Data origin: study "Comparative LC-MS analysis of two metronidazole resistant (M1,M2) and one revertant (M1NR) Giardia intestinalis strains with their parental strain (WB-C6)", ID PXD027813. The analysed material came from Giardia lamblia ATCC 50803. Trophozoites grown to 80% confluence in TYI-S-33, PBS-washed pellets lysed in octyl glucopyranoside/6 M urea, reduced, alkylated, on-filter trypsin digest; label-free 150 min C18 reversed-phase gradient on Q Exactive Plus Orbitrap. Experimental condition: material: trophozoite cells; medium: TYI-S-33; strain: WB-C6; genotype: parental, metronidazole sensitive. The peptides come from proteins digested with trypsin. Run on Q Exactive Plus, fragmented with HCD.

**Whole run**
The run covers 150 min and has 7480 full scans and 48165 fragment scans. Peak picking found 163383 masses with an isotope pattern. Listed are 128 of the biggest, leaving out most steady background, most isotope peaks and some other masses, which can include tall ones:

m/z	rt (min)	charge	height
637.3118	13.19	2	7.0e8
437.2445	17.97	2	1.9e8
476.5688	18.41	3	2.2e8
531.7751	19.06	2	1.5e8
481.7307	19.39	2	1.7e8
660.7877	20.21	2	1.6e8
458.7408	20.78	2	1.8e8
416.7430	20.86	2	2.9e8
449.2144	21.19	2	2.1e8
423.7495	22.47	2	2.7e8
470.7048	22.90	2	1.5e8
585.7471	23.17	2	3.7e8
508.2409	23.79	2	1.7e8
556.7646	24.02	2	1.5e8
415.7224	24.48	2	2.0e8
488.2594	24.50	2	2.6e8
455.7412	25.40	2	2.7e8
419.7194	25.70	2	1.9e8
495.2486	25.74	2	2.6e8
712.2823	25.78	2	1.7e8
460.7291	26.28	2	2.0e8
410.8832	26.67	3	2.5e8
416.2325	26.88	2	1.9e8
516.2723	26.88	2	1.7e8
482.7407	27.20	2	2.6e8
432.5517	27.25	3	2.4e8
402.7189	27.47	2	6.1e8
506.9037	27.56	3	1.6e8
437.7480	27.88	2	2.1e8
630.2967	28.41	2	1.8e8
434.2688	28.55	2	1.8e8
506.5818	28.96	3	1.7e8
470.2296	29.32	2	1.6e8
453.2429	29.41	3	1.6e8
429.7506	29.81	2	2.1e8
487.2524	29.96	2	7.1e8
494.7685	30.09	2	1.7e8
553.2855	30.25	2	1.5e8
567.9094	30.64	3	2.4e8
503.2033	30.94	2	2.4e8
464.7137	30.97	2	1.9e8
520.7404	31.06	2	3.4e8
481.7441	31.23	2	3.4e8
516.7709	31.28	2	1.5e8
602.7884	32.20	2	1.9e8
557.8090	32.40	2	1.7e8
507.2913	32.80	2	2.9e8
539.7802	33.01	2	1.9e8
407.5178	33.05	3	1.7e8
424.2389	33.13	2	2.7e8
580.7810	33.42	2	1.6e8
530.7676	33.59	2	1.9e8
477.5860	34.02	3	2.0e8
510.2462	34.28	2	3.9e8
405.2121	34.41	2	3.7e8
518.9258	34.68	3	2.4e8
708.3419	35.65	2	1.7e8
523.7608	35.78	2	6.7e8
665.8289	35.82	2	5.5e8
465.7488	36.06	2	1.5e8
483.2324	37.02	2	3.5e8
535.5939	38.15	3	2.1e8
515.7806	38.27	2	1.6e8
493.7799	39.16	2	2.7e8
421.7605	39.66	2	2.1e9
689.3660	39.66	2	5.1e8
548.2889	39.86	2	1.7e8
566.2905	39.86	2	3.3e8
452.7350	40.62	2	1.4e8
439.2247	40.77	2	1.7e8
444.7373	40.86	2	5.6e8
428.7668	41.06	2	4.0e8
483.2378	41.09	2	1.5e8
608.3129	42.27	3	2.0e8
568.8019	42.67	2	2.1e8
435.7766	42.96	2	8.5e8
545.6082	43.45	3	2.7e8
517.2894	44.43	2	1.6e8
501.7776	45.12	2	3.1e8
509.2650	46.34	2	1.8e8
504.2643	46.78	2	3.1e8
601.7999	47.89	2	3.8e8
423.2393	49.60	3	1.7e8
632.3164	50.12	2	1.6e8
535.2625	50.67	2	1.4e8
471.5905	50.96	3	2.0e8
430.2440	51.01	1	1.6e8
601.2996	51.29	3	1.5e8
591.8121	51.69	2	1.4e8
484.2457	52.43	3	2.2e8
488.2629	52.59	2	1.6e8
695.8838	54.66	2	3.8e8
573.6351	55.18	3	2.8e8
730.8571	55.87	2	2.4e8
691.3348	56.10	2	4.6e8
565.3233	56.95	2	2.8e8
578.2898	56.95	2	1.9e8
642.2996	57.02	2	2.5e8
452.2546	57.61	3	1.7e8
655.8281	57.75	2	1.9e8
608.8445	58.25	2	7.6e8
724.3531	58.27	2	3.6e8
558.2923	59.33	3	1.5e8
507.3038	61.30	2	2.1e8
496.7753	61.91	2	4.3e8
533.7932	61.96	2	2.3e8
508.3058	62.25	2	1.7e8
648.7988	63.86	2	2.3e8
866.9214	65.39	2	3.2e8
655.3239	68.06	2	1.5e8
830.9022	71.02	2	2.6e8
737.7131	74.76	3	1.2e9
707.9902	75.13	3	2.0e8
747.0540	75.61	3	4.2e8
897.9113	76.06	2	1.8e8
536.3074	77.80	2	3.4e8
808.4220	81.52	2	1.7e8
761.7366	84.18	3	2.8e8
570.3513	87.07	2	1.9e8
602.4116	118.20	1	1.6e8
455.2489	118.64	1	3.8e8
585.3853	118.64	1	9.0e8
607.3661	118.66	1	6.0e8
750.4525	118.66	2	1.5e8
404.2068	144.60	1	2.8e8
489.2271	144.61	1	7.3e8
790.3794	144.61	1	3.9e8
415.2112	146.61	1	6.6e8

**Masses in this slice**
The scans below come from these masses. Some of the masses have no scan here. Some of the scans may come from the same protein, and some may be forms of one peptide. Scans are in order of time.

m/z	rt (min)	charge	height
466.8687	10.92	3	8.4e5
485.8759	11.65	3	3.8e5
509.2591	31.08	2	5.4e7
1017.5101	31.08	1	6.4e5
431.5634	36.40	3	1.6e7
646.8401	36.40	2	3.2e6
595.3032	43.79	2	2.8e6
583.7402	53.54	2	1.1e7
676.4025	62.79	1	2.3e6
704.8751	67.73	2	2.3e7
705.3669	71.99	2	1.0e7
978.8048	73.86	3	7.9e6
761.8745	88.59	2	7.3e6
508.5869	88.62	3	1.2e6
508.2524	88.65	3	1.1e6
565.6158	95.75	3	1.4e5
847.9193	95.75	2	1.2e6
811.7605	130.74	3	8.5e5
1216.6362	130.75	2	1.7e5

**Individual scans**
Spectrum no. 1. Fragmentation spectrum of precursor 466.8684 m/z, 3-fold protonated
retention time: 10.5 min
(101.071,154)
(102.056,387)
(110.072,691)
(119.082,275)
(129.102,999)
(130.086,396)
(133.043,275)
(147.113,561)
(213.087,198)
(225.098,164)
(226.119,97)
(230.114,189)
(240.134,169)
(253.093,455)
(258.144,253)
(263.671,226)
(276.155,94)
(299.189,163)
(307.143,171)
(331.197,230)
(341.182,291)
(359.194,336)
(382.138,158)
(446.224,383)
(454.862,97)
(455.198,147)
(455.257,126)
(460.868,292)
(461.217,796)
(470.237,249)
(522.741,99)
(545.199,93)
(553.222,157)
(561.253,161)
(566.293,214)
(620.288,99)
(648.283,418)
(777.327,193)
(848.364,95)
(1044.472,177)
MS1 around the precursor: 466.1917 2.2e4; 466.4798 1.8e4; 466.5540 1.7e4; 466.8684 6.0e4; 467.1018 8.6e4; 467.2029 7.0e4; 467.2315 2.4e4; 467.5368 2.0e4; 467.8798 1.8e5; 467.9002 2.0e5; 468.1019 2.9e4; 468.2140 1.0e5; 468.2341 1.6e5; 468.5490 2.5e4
Possible sequences:
- DHEYPHTNEEK: 99%
Identified fragments: 147.113 y1 +K | 276.155 y2 +E | 620.288 y5 +TNE | 253.093 b2 +DH | 382.138 b3 +E | 545.199 b4 +Y | 129.102 y1-H2O | 130.086 y1-NH3 | 258.144 y2-H2O | 553.222 b9-H2O 2+ | 225.098 a2 | 460.868 p-H2O 3+ | 102.056 imm(E) | 110.072 imm(H)

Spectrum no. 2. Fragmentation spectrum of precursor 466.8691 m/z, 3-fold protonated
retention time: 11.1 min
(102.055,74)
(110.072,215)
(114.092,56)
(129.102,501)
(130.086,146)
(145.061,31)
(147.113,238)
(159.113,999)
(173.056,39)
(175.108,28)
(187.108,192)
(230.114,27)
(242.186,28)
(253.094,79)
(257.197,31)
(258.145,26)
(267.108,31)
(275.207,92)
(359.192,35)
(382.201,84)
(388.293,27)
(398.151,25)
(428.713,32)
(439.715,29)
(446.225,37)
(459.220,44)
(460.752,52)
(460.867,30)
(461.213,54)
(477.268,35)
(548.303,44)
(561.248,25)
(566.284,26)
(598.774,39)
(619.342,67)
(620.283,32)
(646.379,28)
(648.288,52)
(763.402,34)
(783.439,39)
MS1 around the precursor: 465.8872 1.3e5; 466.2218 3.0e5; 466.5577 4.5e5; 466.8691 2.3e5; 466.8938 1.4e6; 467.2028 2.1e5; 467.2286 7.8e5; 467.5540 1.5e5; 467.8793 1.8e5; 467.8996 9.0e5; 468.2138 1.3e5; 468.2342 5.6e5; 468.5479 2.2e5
The same precursor as scan 1. Recurring here: scan 1's b2, y1 and y5.
Possible sequences:
- DHEYPHTNEEK: 90%
Identified fragments: 147.113 y1 +K | 620.283 y5 | 253.094 b2 +DH | 129.102 y1-H2O | 130.086 y1-NH3 | 258.145 y2-H2O | 460.867 p-H2O 3+ | 102.055 imm(E) | 110.072 imm(H)

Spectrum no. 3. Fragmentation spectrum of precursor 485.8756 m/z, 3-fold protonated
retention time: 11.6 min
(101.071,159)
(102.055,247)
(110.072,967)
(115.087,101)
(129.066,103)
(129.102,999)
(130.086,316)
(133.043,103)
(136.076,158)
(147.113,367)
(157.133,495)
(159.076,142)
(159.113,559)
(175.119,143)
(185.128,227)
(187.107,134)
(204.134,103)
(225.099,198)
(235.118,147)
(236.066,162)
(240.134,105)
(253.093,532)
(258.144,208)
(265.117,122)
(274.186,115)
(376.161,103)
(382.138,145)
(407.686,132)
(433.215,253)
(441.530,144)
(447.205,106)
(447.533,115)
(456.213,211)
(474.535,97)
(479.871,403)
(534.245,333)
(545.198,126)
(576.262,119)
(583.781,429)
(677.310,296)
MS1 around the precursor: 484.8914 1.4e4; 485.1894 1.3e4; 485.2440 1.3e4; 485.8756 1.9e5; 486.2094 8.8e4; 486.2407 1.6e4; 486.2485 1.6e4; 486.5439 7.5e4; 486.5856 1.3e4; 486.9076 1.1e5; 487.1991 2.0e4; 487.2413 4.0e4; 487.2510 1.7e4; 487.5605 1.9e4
Against scan 2, the neutral mass is about 57.02 Da heavier. The peaks in common include that scan's b2 and y1. Moved by the same mass: scan 2's y5 to 677.310.
Possible sequences:
- DHEYPHTNE(cam)EK: 65%
- DHEYPHTNEE(cam)K: 5%
Positional isomers that this scan does not fully resolve.
Identified fragments for the first candidate: 147.113 y1 +K | 576.262 y4 +NE(cam)E | 677.310 y5 +T | 407.686 y6 2+ +H | 456.213 y7 2+ +P | 447.533 y10 3+ +HEY | 253.093 b2 +DH | 382.138 b3 +E | 545.198 b4 +Y | 129.102 y1-H2O | 130.086 y1-NH3 | 258.144 y2-H2O | 447.205 y7-H2O 2+ | 225.099 a2 | 479.871 p-H2O 3+ | 235.118 internal PH | 102.055 imm(E) | 110.072 imm(H) | 136.076 imm(Y)

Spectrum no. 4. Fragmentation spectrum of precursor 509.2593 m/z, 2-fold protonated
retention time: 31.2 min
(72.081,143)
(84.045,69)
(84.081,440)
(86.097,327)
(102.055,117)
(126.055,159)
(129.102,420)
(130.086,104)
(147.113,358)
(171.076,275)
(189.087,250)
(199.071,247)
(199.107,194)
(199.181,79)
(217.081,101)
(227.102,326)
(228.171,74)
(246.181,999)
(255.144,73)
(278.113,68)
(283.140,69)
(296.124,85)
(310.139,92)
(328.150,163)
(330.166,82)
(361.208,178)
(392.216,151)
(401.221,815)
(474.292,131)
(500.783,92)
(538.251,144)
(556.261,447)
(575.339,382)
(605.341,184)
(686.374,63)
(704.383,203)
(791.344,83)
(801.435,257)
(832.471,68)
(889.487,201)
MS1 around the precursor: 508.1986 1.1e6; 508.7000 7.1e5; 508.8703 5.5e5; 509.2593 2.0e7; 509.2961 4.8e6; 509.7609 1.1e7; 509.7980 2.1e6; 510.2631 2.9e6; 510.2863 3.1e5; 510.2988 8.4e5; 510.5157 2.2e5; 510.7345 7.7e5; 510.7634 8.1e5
Possible sequences:
- ESPETIDVK: 99%
Identified fragments: 147.113 y1 +K | 246.181 y2 +V | 361.208 y3 +D | 474.292 y4 +I | 575.339 y5 +T | 704.383 y6 +E | 801.435 y7 +P | 401.221 y7 2+ | 217.081 b2 +ES | 129.102 y1-H2O | 130.086 y1-NH3 | 228.171 y2-H2O | 686.374 y6-H2O | 392.216 y7-H2O 2+ | 199.071 b2-H2O | 296.124 b3-H2O | 102.055 a1 | 189.087 a2 | 199.107 internal PE-CO | 227.102 internal PE | 310.139 internal PET-H2O | 328.150 internal PET | 330.166 internal TID | 556.261 internal PETID | 72.081 imm(V) | 84.045 imm(E-H2O) | 84.081 imm(K-NH3) | 86.097 imm(L/I)

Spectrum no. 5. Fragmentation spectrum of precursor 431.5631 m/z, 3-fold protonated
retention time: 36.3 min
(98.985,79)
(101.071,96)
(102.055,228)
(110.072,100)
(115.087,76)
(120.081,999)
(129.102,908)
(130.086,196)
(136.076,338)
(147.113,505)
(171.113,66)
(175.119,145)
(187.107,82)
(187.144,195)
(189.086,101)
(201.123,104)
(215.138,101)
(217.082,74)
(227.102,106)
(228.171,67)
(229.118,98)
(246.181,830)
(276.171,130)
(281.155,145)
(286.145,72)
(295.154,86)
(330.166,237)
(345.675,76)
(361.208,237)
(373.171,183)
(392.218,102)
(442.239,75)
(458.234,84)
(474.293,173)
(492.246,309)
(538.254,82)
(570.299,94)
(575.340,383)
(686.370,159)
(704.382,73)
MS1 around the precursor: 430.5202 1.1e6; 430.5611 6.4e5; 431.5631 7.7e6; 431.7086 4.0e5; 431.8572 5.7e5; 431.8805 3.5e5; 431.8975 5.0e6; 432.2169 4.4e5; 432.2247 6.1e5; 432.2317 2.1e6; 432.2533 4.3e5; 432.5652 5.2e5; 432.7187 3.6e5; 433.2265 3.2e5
Against scan 4, this peptide measures about 275.16 Da heavier. Recurring here: scan 4's y1, y2, y3, y4, y5 and y6. Moved by the same mass: scan 4's b2 to 492.246 (b4 here).
Possible sequences:
- FKESPETIDVK: 99%
Identified fragments: 147.113 y1 +K | 246.181 y2 +V | 361.208 y3 +D | 474.293 y4 +I | 575.340 y5 +T | 704.382 y6 +E | 276.171 b2 +FK | 492.246 b4 +ES | 295.154 b5 2+ +P | 129.102 y1-H2O | 130.086 y1-NH3 | 228.171 y2-H2O | 686.370 y6-H2O | 392.218 y7-H2O 2+ | 286.145 b5-H2O 2+ | 187.144 internal TI-CO | 189.086 internal ES-CO | 201.123 internal ID-CO | 215.138 internal TI | 217.082 internal ES | 227.102 internal PE | 229.118 internal ID | 330.166 internal TID | 102.055 imm(E) | 120.081 imm(F)

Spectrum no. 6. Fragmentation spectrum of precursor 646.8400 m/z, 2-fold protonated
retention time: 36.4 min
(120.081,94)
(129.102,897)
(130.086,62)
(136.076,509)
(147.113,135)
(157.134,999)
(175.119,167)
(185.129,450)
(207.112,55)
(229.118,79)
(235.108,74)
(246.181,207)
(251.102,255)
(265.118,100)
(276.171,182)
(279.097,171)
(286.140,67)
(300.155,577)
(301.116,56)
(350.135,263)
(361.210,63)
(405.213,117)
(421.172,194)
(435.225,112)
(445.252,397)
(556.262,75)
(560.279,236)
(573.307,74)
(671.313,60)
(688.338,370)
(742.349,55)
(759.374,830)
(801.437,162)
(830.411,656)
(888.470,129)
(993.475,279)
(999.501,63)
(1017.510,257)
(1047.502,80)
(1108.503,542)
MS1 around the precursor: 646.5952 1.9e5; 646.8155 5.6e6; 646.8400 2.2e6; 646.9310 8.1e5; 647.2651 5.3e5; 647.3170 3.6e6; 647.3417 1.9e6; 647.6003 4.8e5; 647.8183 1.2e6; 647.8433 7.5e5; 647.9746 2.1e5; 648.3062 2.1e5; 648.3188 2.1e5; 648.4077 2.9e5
The same neutral mass as scan 5, at another charge and at about the same time. Shared peaks include that scan's b2, y1, y2 and y3.
Possible sequences:
- FKESPETIDVK: 99%
Identified fragments: 147.113 y1 +K | 246.181 y2 +V | 361.210 y3 +D | 801.437 y7 | 888.470 y8 +S | 1017.510 y9 +E | 573.307 y10 2+ +K | 276.171 b2 +FK | 405.213 b3 +E | 1047.502 b9 | 129.102 y1-H2O | 130.086 y1-NH3 | 999.501 y9-H2O | 120.081 imm(F)

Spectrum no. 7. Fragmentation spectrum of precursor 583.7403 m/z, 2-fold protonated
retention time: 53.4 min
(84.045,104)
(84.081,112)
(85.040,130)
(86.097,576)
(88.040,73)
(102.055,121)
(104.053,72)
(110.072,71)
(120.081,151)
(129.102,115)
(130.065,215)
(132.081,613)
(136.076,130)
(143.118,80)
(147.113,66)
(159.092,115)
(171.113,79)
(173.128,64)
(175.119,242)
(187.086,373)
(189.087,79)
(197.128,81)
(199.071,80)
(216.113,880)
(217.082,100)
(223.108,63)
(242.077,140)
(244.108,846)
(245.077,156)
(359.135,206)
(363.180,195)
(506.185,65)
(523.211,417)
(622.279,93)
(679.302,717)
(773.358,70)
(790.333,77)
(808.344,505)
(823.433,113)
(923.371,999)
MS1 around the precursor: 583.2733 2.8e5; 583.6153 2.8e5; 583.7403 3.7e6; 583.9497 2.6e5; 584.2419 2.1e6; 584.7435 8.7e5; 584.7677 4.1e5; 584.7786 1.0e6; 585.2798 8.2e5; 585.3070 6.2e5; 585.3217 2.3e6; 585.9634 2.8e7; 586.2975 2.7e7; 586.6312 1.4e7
Possible sequences:
- GWDEGVC(cam)GMR: 99%
Identified fragments: 175.119 y1 +R | 363.180 y3 +GM | 523.211 y4 +C(cam) | 622.279 y5 +V | 679.302 y6 +G | 808.344 y7 +E | 923.371 y8 +D | 244.108 b2 +GW | 359.135 b3 +D | 506.185 y4-NH3 | 790.333 y7-H2O | 216.113 a2 | 217.082 internal DE-CO | 245.077 internal DE | 84.045 imm(E-H2O) | 88.040 imm(D) | 102.055 imm(E) | 104.053 imm(M) | 159.092 imm(W)

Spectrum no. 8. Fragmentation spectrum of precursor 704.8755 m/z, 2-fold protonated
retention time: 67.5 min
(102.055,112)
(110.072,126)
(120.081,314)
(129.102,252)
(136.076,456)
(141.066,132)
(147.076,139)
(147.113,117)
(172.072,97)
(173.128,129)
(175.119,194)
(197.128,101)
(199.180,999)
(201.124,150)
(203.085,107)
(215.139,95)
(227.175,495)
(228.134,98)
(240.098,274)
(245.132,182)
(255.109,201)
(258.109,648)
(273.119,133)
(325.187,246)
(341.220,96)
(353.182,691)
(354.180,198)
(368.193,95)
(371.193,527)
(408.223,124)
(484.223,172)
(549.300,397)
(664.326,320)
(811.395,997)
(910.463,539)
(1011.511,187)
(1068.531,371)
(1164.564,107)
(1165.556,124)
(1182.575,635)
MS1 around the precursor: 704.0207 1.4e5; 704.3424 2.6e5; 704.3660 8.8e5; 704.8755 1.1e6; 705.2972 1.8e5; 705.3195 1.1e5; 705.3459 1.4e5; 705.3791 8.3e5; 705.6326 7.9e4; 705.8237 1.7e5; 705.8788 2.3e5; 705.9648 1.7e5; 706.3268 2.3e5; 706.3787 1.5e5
Possible sequences:
- LLNGTVFDSSVTR: 99%
Identified fragments: 175.119 y1 +R | 549.300 y5 | 664.326 y6 +D | 811.395 y7 +F | 910.463 y8 +V | 1011.511 y9 +T | 1068.531 y10 +G | 1182.575 y11 +N | 227.175 b2 +LL | 341.220 b3 +N | 1164.564 y11-H2O | 1165.556 y11-NH3 | 199.180 a2 | 172.072 internal NG | 173.128 internal TV-CO | 201.124 internal TV | 228.134 internal LN | 255.109 internal NGT-H2O | 273.119 internal NGT | 120.081 imm(F)

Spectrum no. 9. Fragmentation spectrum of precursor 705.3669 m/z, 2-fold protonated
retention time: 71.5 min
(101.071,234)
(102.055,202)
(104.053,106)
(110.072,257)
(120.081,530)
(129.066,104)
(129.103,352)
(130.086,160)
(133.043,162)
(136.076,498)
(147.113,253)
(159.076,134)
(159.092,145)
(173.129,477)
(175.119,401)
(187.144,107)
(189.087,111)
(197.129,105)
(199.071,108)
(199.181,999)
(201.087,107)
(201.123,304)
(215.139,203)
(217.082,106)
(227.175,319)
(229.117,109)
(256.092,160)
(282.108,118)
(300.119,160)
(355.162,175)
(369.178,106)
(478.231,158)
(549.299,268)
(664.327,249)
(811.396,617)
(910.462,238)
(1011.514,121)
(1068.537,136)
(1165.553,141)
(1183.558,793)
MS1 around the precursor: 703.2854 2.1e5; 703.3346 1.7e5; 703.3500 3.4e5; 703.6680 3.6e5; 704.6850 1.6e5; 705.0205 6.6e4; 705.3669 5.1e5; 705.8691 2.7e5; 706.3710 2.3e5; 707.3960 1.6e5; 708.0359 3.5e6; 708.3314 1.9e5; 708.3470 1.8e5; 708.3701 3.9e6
Relative to scan 8, the neutral mass is about 0.98 Da heavier. The peaks in common include scan 8's b2, y1, y5, y6, y7, y8, y9 and y10. Moved by the same mass: scan 8's y11 to 1183.558.
Possible sequences:
- LLN(deam)GTVFDSSVTR: 99%
Identified fragments: 175.119 y1 +R | 549.299 y5 | 664.327 y6 +D | 811.396 y7 +F | 910.462 y8 +V | 1011.514 y9 +T | 1068.537 y10 +G | 1183.558 y11 +N(deam) | 227.175 b2 +LL | 1165.553 y11-H2O | 199.181 a2 | 159.076 internal GT | 173.129 internal TV-CO | 201.123 internal TV | 229.117 internal LN(deam) | 120.081 imm(F)

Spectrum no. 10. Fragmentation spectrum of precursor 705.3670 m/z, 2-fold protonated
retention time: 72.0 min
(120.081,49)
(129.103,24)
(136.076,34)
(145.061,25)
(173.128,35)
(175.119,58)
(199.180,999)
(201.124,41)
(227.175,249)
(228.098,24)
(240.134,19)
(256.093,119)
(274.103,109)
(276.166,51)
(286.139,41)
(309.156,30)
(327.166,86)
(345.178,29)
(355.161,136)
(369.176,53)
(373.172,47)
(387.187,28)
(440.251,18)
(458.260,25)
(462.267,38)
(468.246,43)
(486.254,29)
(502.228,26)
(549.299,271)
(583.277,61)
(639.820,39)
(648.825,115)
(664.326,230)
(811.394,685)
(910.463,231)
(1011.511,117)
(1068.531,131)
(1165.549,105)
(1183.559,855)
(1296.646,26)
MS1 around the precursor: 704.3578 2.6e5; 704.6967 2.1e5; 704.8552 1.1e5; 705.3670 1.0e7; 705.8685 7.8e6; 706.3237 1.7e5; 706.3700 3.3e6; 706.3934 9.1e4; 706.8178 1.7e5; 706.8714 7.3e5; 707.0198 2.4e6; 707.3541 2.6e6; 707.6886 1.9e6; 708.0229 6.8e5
Same precursor as scan 9. Shared peaks include scan 9's y1, y5, y6, y7, y8, y9, y10 and y11.
Possible sequences:
- LLN(deam)GTVFDSSVTR: 99%
Identified fragments: 175.119 y1 +R | 276.166 y2 +T | 462.267 y4 +SV | 549.299 y5 +S | 664.326 y6 +D | 811.394 y7 +F | 910.463 y8 +V | 1011.511 y9 +T | 1068.531 y10 +G | 1183.559 y11 +N(deam) | 1296.646 y12 +L | 648.825 y12 2+ | 227.175 b2 +LL | 1165.549 y11-H2O | 583.277 y11-H2O 2+ | 639.820 y12-H2O 2+ | 199.180 a2 | 173.128 internal TV-CO | 201.124 internal TV | 256.093 internal N(deam)GT-H2O | 274.103 internal N(deam)GT | 286.139 internal LN(deam)G | 373.172 internal N(deam)GTV | 387.187 internal LN(deam)GT | 120.081 imm(F)

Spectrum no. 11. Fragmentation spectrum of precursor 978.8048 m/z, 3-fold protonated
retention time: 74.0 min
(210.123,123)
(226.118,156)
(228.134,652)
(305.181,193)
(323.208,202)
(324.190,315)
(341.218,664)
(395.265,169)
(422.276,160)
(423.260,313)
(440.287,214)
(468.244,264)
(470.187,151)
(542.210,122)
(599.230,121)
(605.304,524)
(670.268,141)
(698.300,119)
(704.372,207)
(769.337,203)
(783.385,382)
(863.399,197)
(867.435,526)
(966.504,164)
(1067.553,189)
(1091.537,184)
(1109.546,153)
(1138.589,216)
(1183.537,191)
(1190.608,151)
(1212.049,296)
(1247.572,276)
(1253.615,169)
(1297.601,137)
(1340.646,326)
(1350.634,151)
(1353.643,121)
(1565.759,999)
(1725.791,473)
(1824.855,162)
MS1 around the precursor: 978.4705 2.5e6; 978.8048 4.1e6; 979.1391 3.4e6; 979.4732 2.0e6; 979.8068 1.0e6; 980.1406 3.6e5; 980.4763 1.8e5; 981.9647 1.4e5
Possible sequences:
- QVLVAGPEDAEVC(cam)PQSDATVYVHYTGK selected as M+1: 99%
Identified fragments: 305.181 y3 +TGK | 468.244 y4 +Y | 605.304 y5 +H | 704.372 y6 +V | 867.435 y7 +Y | 966.504 y8 +V | 1067.553 y9 +T | 1138.589 y10 +A | 1253.615 y11 +D | 1340.646 y12 +S | 1565.759 y14 +PQ | 783.385 y14 2+ | 1725.791 y15 +C(cam) | 863.399 y15 2+ | 1824.855 y16 +V | 1183.537 y21 2+ | 1212.049 y22 2+ +G | 1247.572 y23 2+ +A | 1353.643 y25 2+ +LV | 228.134 b2 +QV | 341.218 b3 +L | 440.287 b4 +V | 1109.546 b11 | 210.123 b2-H2O | 323.208 b3-H2O | 324.190 b3-NH3 | 422.276 b4-H2O | 423.260 b4-NH3 | 1091.537 b11-H2O | 1190.608 b12-H2O | 1350.634 b13-H2O | 226.118 internal PQ | 542.210 internal PEDAE

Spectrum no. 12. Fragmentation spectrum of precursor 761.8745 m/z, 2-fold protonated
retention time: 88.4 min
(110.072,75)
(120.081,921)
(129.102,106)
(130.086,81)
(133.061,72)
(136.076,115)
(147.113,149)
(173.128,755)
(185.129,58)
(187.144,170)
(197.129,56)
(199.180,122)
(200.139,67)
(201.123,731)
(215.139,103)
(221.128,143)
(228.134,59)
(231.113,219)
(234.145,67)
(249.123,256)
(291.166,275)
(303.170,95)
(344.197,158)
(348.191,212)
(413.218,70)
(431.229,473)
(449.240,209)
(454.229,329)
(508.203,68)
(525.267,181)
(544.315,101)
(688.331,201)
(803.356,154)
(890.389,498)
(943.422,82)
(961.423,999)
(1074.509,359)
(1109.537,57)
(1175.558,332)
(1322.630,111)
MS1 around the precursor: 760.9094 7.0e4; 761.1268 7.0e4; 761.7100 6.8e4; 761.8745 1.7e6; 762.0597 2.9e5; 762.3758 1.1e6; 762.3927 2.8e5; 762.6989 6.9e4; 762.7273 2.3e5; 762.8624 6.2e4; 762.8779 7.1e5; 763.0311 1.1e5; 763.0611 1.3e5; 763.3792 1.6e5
Possible sequences:
- SLFTIASDYAYGSK: 99%
Identified fragments: 147.113 y1 +K | 234.145 y2 +S | 291.166 y3 +G | 454.229 y4 +Y | 525.267 y5 +A | 688.331 y6 +Y | 803.356 y7 +D | 890.389 y8 +S | 961.423 y9 +A | 1074.509 y10 +I | 1175.558 y11 +T | 1322.630 y12 +F | 201.123 b2 +SL | 348.191 b3 +F | 449.240 b4 +T | 129.102 y1-H2O | 130.086 y1-NH3 | 943.422 y9-H2O | 431.229 b4-H2O | 544.315 b5-H2O | 173.128 a2 | 185.129 internal IA | 187.144 internal TI-CO | 197.129 internal TI-H2O | 215.139 internal TI | 221.128 internal FT-CO | 231.113 internal FT-H2O | 249.123 internal FT | 120.081 imm(F) | 136.076 imm(Y)

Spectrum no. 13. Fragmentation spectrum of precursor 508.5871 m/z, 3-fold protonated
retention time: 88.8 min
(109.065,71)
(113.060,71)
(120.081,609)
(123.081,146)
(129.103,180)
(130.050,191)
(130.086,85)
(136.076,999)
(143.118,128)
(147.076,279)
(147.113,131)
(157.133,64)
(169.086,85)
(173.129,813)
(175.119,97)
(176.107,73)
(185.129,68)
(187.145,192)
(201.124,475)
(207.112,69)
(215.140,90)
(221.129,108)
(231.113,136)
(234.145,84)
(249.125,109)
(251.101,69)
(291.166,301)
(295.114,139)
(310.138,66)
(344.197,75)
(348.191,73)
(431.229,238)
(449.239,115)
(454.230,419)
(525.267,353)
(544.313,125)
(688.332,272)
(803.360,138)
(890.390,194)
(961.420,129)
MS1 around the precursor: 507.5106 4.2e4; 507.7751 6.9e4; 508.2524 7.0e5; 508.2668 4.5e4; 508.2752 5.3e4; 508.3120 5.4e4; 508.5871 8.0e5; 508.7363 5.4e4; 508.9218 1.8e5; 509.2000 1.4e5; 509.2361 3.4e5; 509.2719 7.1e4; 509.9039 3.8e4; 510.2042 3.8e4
Possible sequences:
- SLFTIASDYAYGSK selected as M+1: 99%
Identified fragments: 147.113 y1 +K | 234.145 y2 +S | 291.166 y3 +G | 454.230 y4 +Y | 525.267 y5 +A | 688.332 y6 +Y | 803.360 y7 +D | 890.390 y8 +S | 961.420 y9 +A | 201.124 b2 +SL | 348.191 b3 +F | 449.239 b4 +T | 129.103 y1-H2O | 130.086 y1-NH3 | 109.065 y2-NH3 2+ | 431.229 b4-H2O | 544.313 b5-H2O | 173.129 a2 | 157.133 internal IA-CO | 185.129 internal IA | 187.145 internal TI-CO | 215.140 internal TI | 221.129 internal FT-CO | 231.113 internal FT-H2O | 249.125 internal FT | 120.081 imm(F) | 136.076 imm(Y)

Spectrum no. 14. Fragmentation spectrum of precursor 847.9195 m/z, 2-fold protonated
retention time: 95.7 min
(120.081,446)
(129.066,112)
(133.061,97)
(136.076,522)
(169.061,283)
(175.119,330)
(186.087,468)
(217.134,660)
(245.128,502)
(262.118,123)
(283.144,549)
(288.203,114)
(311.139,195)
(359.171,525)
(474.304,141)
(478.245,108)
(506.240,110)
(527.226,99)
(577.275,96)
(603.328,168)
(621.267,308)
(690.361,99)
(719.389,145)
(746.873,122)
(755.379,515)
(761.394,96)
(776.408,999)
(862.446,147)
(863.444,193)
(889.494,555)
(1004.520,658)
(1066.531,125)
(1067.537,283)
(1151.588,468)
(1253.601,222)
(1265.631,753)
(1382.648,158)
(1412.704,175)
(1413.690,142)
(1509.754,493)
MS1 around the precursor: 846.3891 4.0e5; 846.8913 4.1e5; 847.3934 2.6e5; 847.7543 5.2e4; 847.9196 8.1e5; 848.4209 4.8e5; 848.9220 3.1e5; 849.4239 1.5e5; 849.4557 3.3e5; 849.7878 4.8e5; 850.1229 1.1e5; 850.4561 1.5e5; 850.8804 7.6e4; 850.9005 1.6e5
Possible sequences:
- GQPFNFDIGNMSVIR: 99%
Identified fragments: 175.119 y1 +R | 288.203 y2 +I | 474.304 y4 +SV | 719.389 y6 +NM | 776.408 y7 +G | 889.494 y8 +I | 1004.520 y9 +D | 1151.588 y10 +F | 1265.631 y11 +N | 1412.704 y12 +F | 1509.754 y13 +P | 755.379 y13 2+ | 186.087 b2 +GQ | 283.144 b3 +P | 746.873 y13-NH3 2+ | 169.061 b2-NH3 | 527.226 b5-NH3 | 217.134 internal PF-CO | 245.128 internal PF | 262.118 internal FN | 359.171 internal PFN | 506.240 internal PFNF | 621.267 internal PFNFD | 120.081 imm(F)

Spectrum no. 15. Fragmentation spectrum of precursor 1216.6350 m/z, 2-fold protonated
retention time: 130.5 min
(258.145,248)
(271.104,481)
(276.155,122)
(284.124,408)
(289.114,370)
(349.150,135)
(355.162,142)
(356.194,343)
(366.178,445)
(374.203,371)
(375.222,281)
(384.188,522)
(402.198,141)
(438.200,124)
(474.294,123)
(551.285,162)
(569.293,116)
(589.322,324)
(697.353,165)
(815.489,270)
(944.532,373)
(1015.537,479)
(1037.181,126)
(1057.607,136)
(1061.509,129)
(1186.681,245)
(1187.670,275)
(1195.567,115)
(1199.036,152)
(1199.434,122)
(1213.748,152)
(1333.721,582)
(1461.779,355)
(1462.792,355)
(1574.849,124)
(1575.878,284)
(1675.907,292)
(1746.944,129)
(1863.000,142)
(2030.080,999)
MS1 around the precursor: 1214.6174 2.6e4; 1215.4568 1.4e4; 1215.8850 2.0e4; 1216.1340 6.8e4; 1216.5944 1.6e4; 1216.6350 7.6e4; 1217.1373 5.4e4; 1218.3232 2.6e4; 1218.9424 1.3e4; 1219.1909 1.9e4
Possible sequences:
- GSGSIPADATLQFEIELLDVVEK selected as M+1: 99%
Identified fragments: 276.155 y2 +EK | 375.222 y3 +V | 474.294 y4 +V | 589.322 y5 +D | 815.489 y7 +LL | 944.532 y8 +E | 1057.607 y9 +I | 1333.721 y11 +FE | 1461.779 y12 +Q | 1574.849 y13 +L | 1675.907 y14 +T | 1746.944 y15 +A | 2030.080 y18 +PAD | 1015.537 y18 2+ | 289.114 b4 | 402.198 b5 +I | 258.145 y2-H2O | 271.104 b4-H2O | 384.188 b5-H2O | 374.203 a5 | 284.124 internal PAD | 355.162 internal PADA | 569.293 internal PADATL | 1462.792 y12 M+1

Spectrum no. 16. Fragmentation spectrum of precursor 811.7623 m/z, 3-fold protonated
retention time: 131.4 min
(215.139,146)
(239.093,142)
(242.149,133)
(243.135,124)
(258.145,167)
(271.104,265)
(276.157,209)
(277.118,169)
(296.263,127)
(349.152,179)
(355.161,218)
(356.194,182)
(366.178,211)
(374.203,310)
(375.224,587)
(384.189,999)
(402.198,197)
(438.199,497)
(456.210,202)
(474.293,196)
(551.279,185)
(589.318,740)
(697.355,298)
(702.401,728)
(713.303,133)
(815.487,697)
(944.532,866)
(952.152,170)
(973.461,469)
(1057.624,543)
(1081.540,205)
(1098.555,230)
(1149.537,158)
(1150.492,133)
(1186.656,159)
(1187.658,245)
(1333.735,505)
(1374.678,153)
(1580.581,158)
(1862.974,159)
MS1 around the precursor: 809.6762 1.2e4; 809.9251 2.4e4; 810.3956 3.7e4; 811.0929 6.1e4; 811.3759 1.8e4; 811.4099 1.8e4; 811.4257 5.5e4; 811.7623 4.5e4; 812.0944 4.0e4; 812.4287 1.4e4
Possible sequences:
- GSGSIPADATLQFEIELLDVVEK selected as M+2: 99%
Identified fragments: 276.157 y2 +EK | 375.224 y3 +V | 474.293 y4 +V | 589.318 y5 +D | 702.401 y6 +L | 815.487 y7 +L | 944.532 y8 +E | 1057.624 y9 +I | 1186.656 y10 +E | 1333.735 y11 +F | 402.198 b5 | 1098.555 b12 | 1374.678 b14 +FE | 258.145 y2-H2O | 271.104 b4-H2O | 384.189 b5-H2O | 374.203 a5 | 215.139 internal TL | 242.149 internal LQ | 243.135 internal EI | 277.118 internal FE | 355.161 internal PADA | 456.210 internal PADAT | 1187.658 y10 M+1

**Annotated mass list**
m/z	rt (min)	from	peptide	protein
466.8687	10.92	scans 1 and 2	DHEYPHTNEEK	peptidylprolyl isomerase (A8BAF3)
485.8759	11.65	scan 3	DHEYPHTNE(cam)EK (uncertain)	peptidylprolyl isomerase (A8BAF3), if the peptide is right
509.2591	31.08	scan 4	ESPETIDVK	peptidylprolyl isomerase (A8BAF3)
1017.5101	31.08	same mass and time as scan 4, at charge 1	ESPETIDVK	peptidylprolyl isomerase (A8BAF3)
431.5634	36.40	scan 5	FKESPETIDVK	peptidylprolyl isomerase (A8BAF3)
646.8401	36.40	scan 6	FKESPETIDVK	peptidylprolyl isomerase (A8BAF3)
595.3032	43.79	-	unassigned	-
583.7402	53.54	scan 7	GWDEGVC(cam)GMR	peptidylprolyl isomerase (A8BAF3)
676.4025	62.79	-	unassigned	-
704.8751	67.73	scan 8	LLNGTVFDSSVTR	peptidylprolyl isomerase (A8BAF3)
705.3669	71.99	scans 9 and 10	LLN(deam)GTVFDSSVTR	peptidylprolyl isomerase (A8BAF3)
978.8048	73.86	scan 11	QVLVAGPEDAEVC(cam)PQSDATVYVHYTGK selected as M+1	peptidylprolyl isomerase (A8BAF3)
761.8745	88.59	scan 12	SLFTIASDYAYGSK	peptidylprolyl isomerase (A8BAF3)
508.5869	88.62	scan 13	SLFTIASDYAYGSK selected as M+1	peptidylprolyl isomerase (A8BAF3)
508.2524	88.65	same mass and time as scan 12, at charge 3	SLFTIASDYAYGSK	peptidylprolyl isomerase (A8BAF3)
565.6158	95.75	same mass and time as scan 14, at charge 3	GQPFNFDIGNMSVIR	peptidylprolyl isomerase (A8BAF3)
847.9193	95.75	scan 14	GQPFNFDIGNMSVIR	peptidylprolyl isomerase (A8BAF3)
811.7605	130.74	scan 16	GSGSIPADATLQFEIELLDVVEK selected as M+2	peptidylprolyl isomerase (A8BAF3)
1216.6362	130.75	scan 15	GSGSIPADATLQFEIELLDVVEK selected as M+1	peptidylprolyl isomerase (A8BAF3)

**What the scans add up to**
- Scans 1, 2, 4, 5, 6, 7, 8, 9, 10, 11, 12, 13, 14, 15 and 16: 9 peptides of peptidylprolyl isomerase (GL50803_003643, A8BAF3). These scans cover residues 33-43, 51-115 and 120-167 of its 338 residues. Scan 3 may belong here too.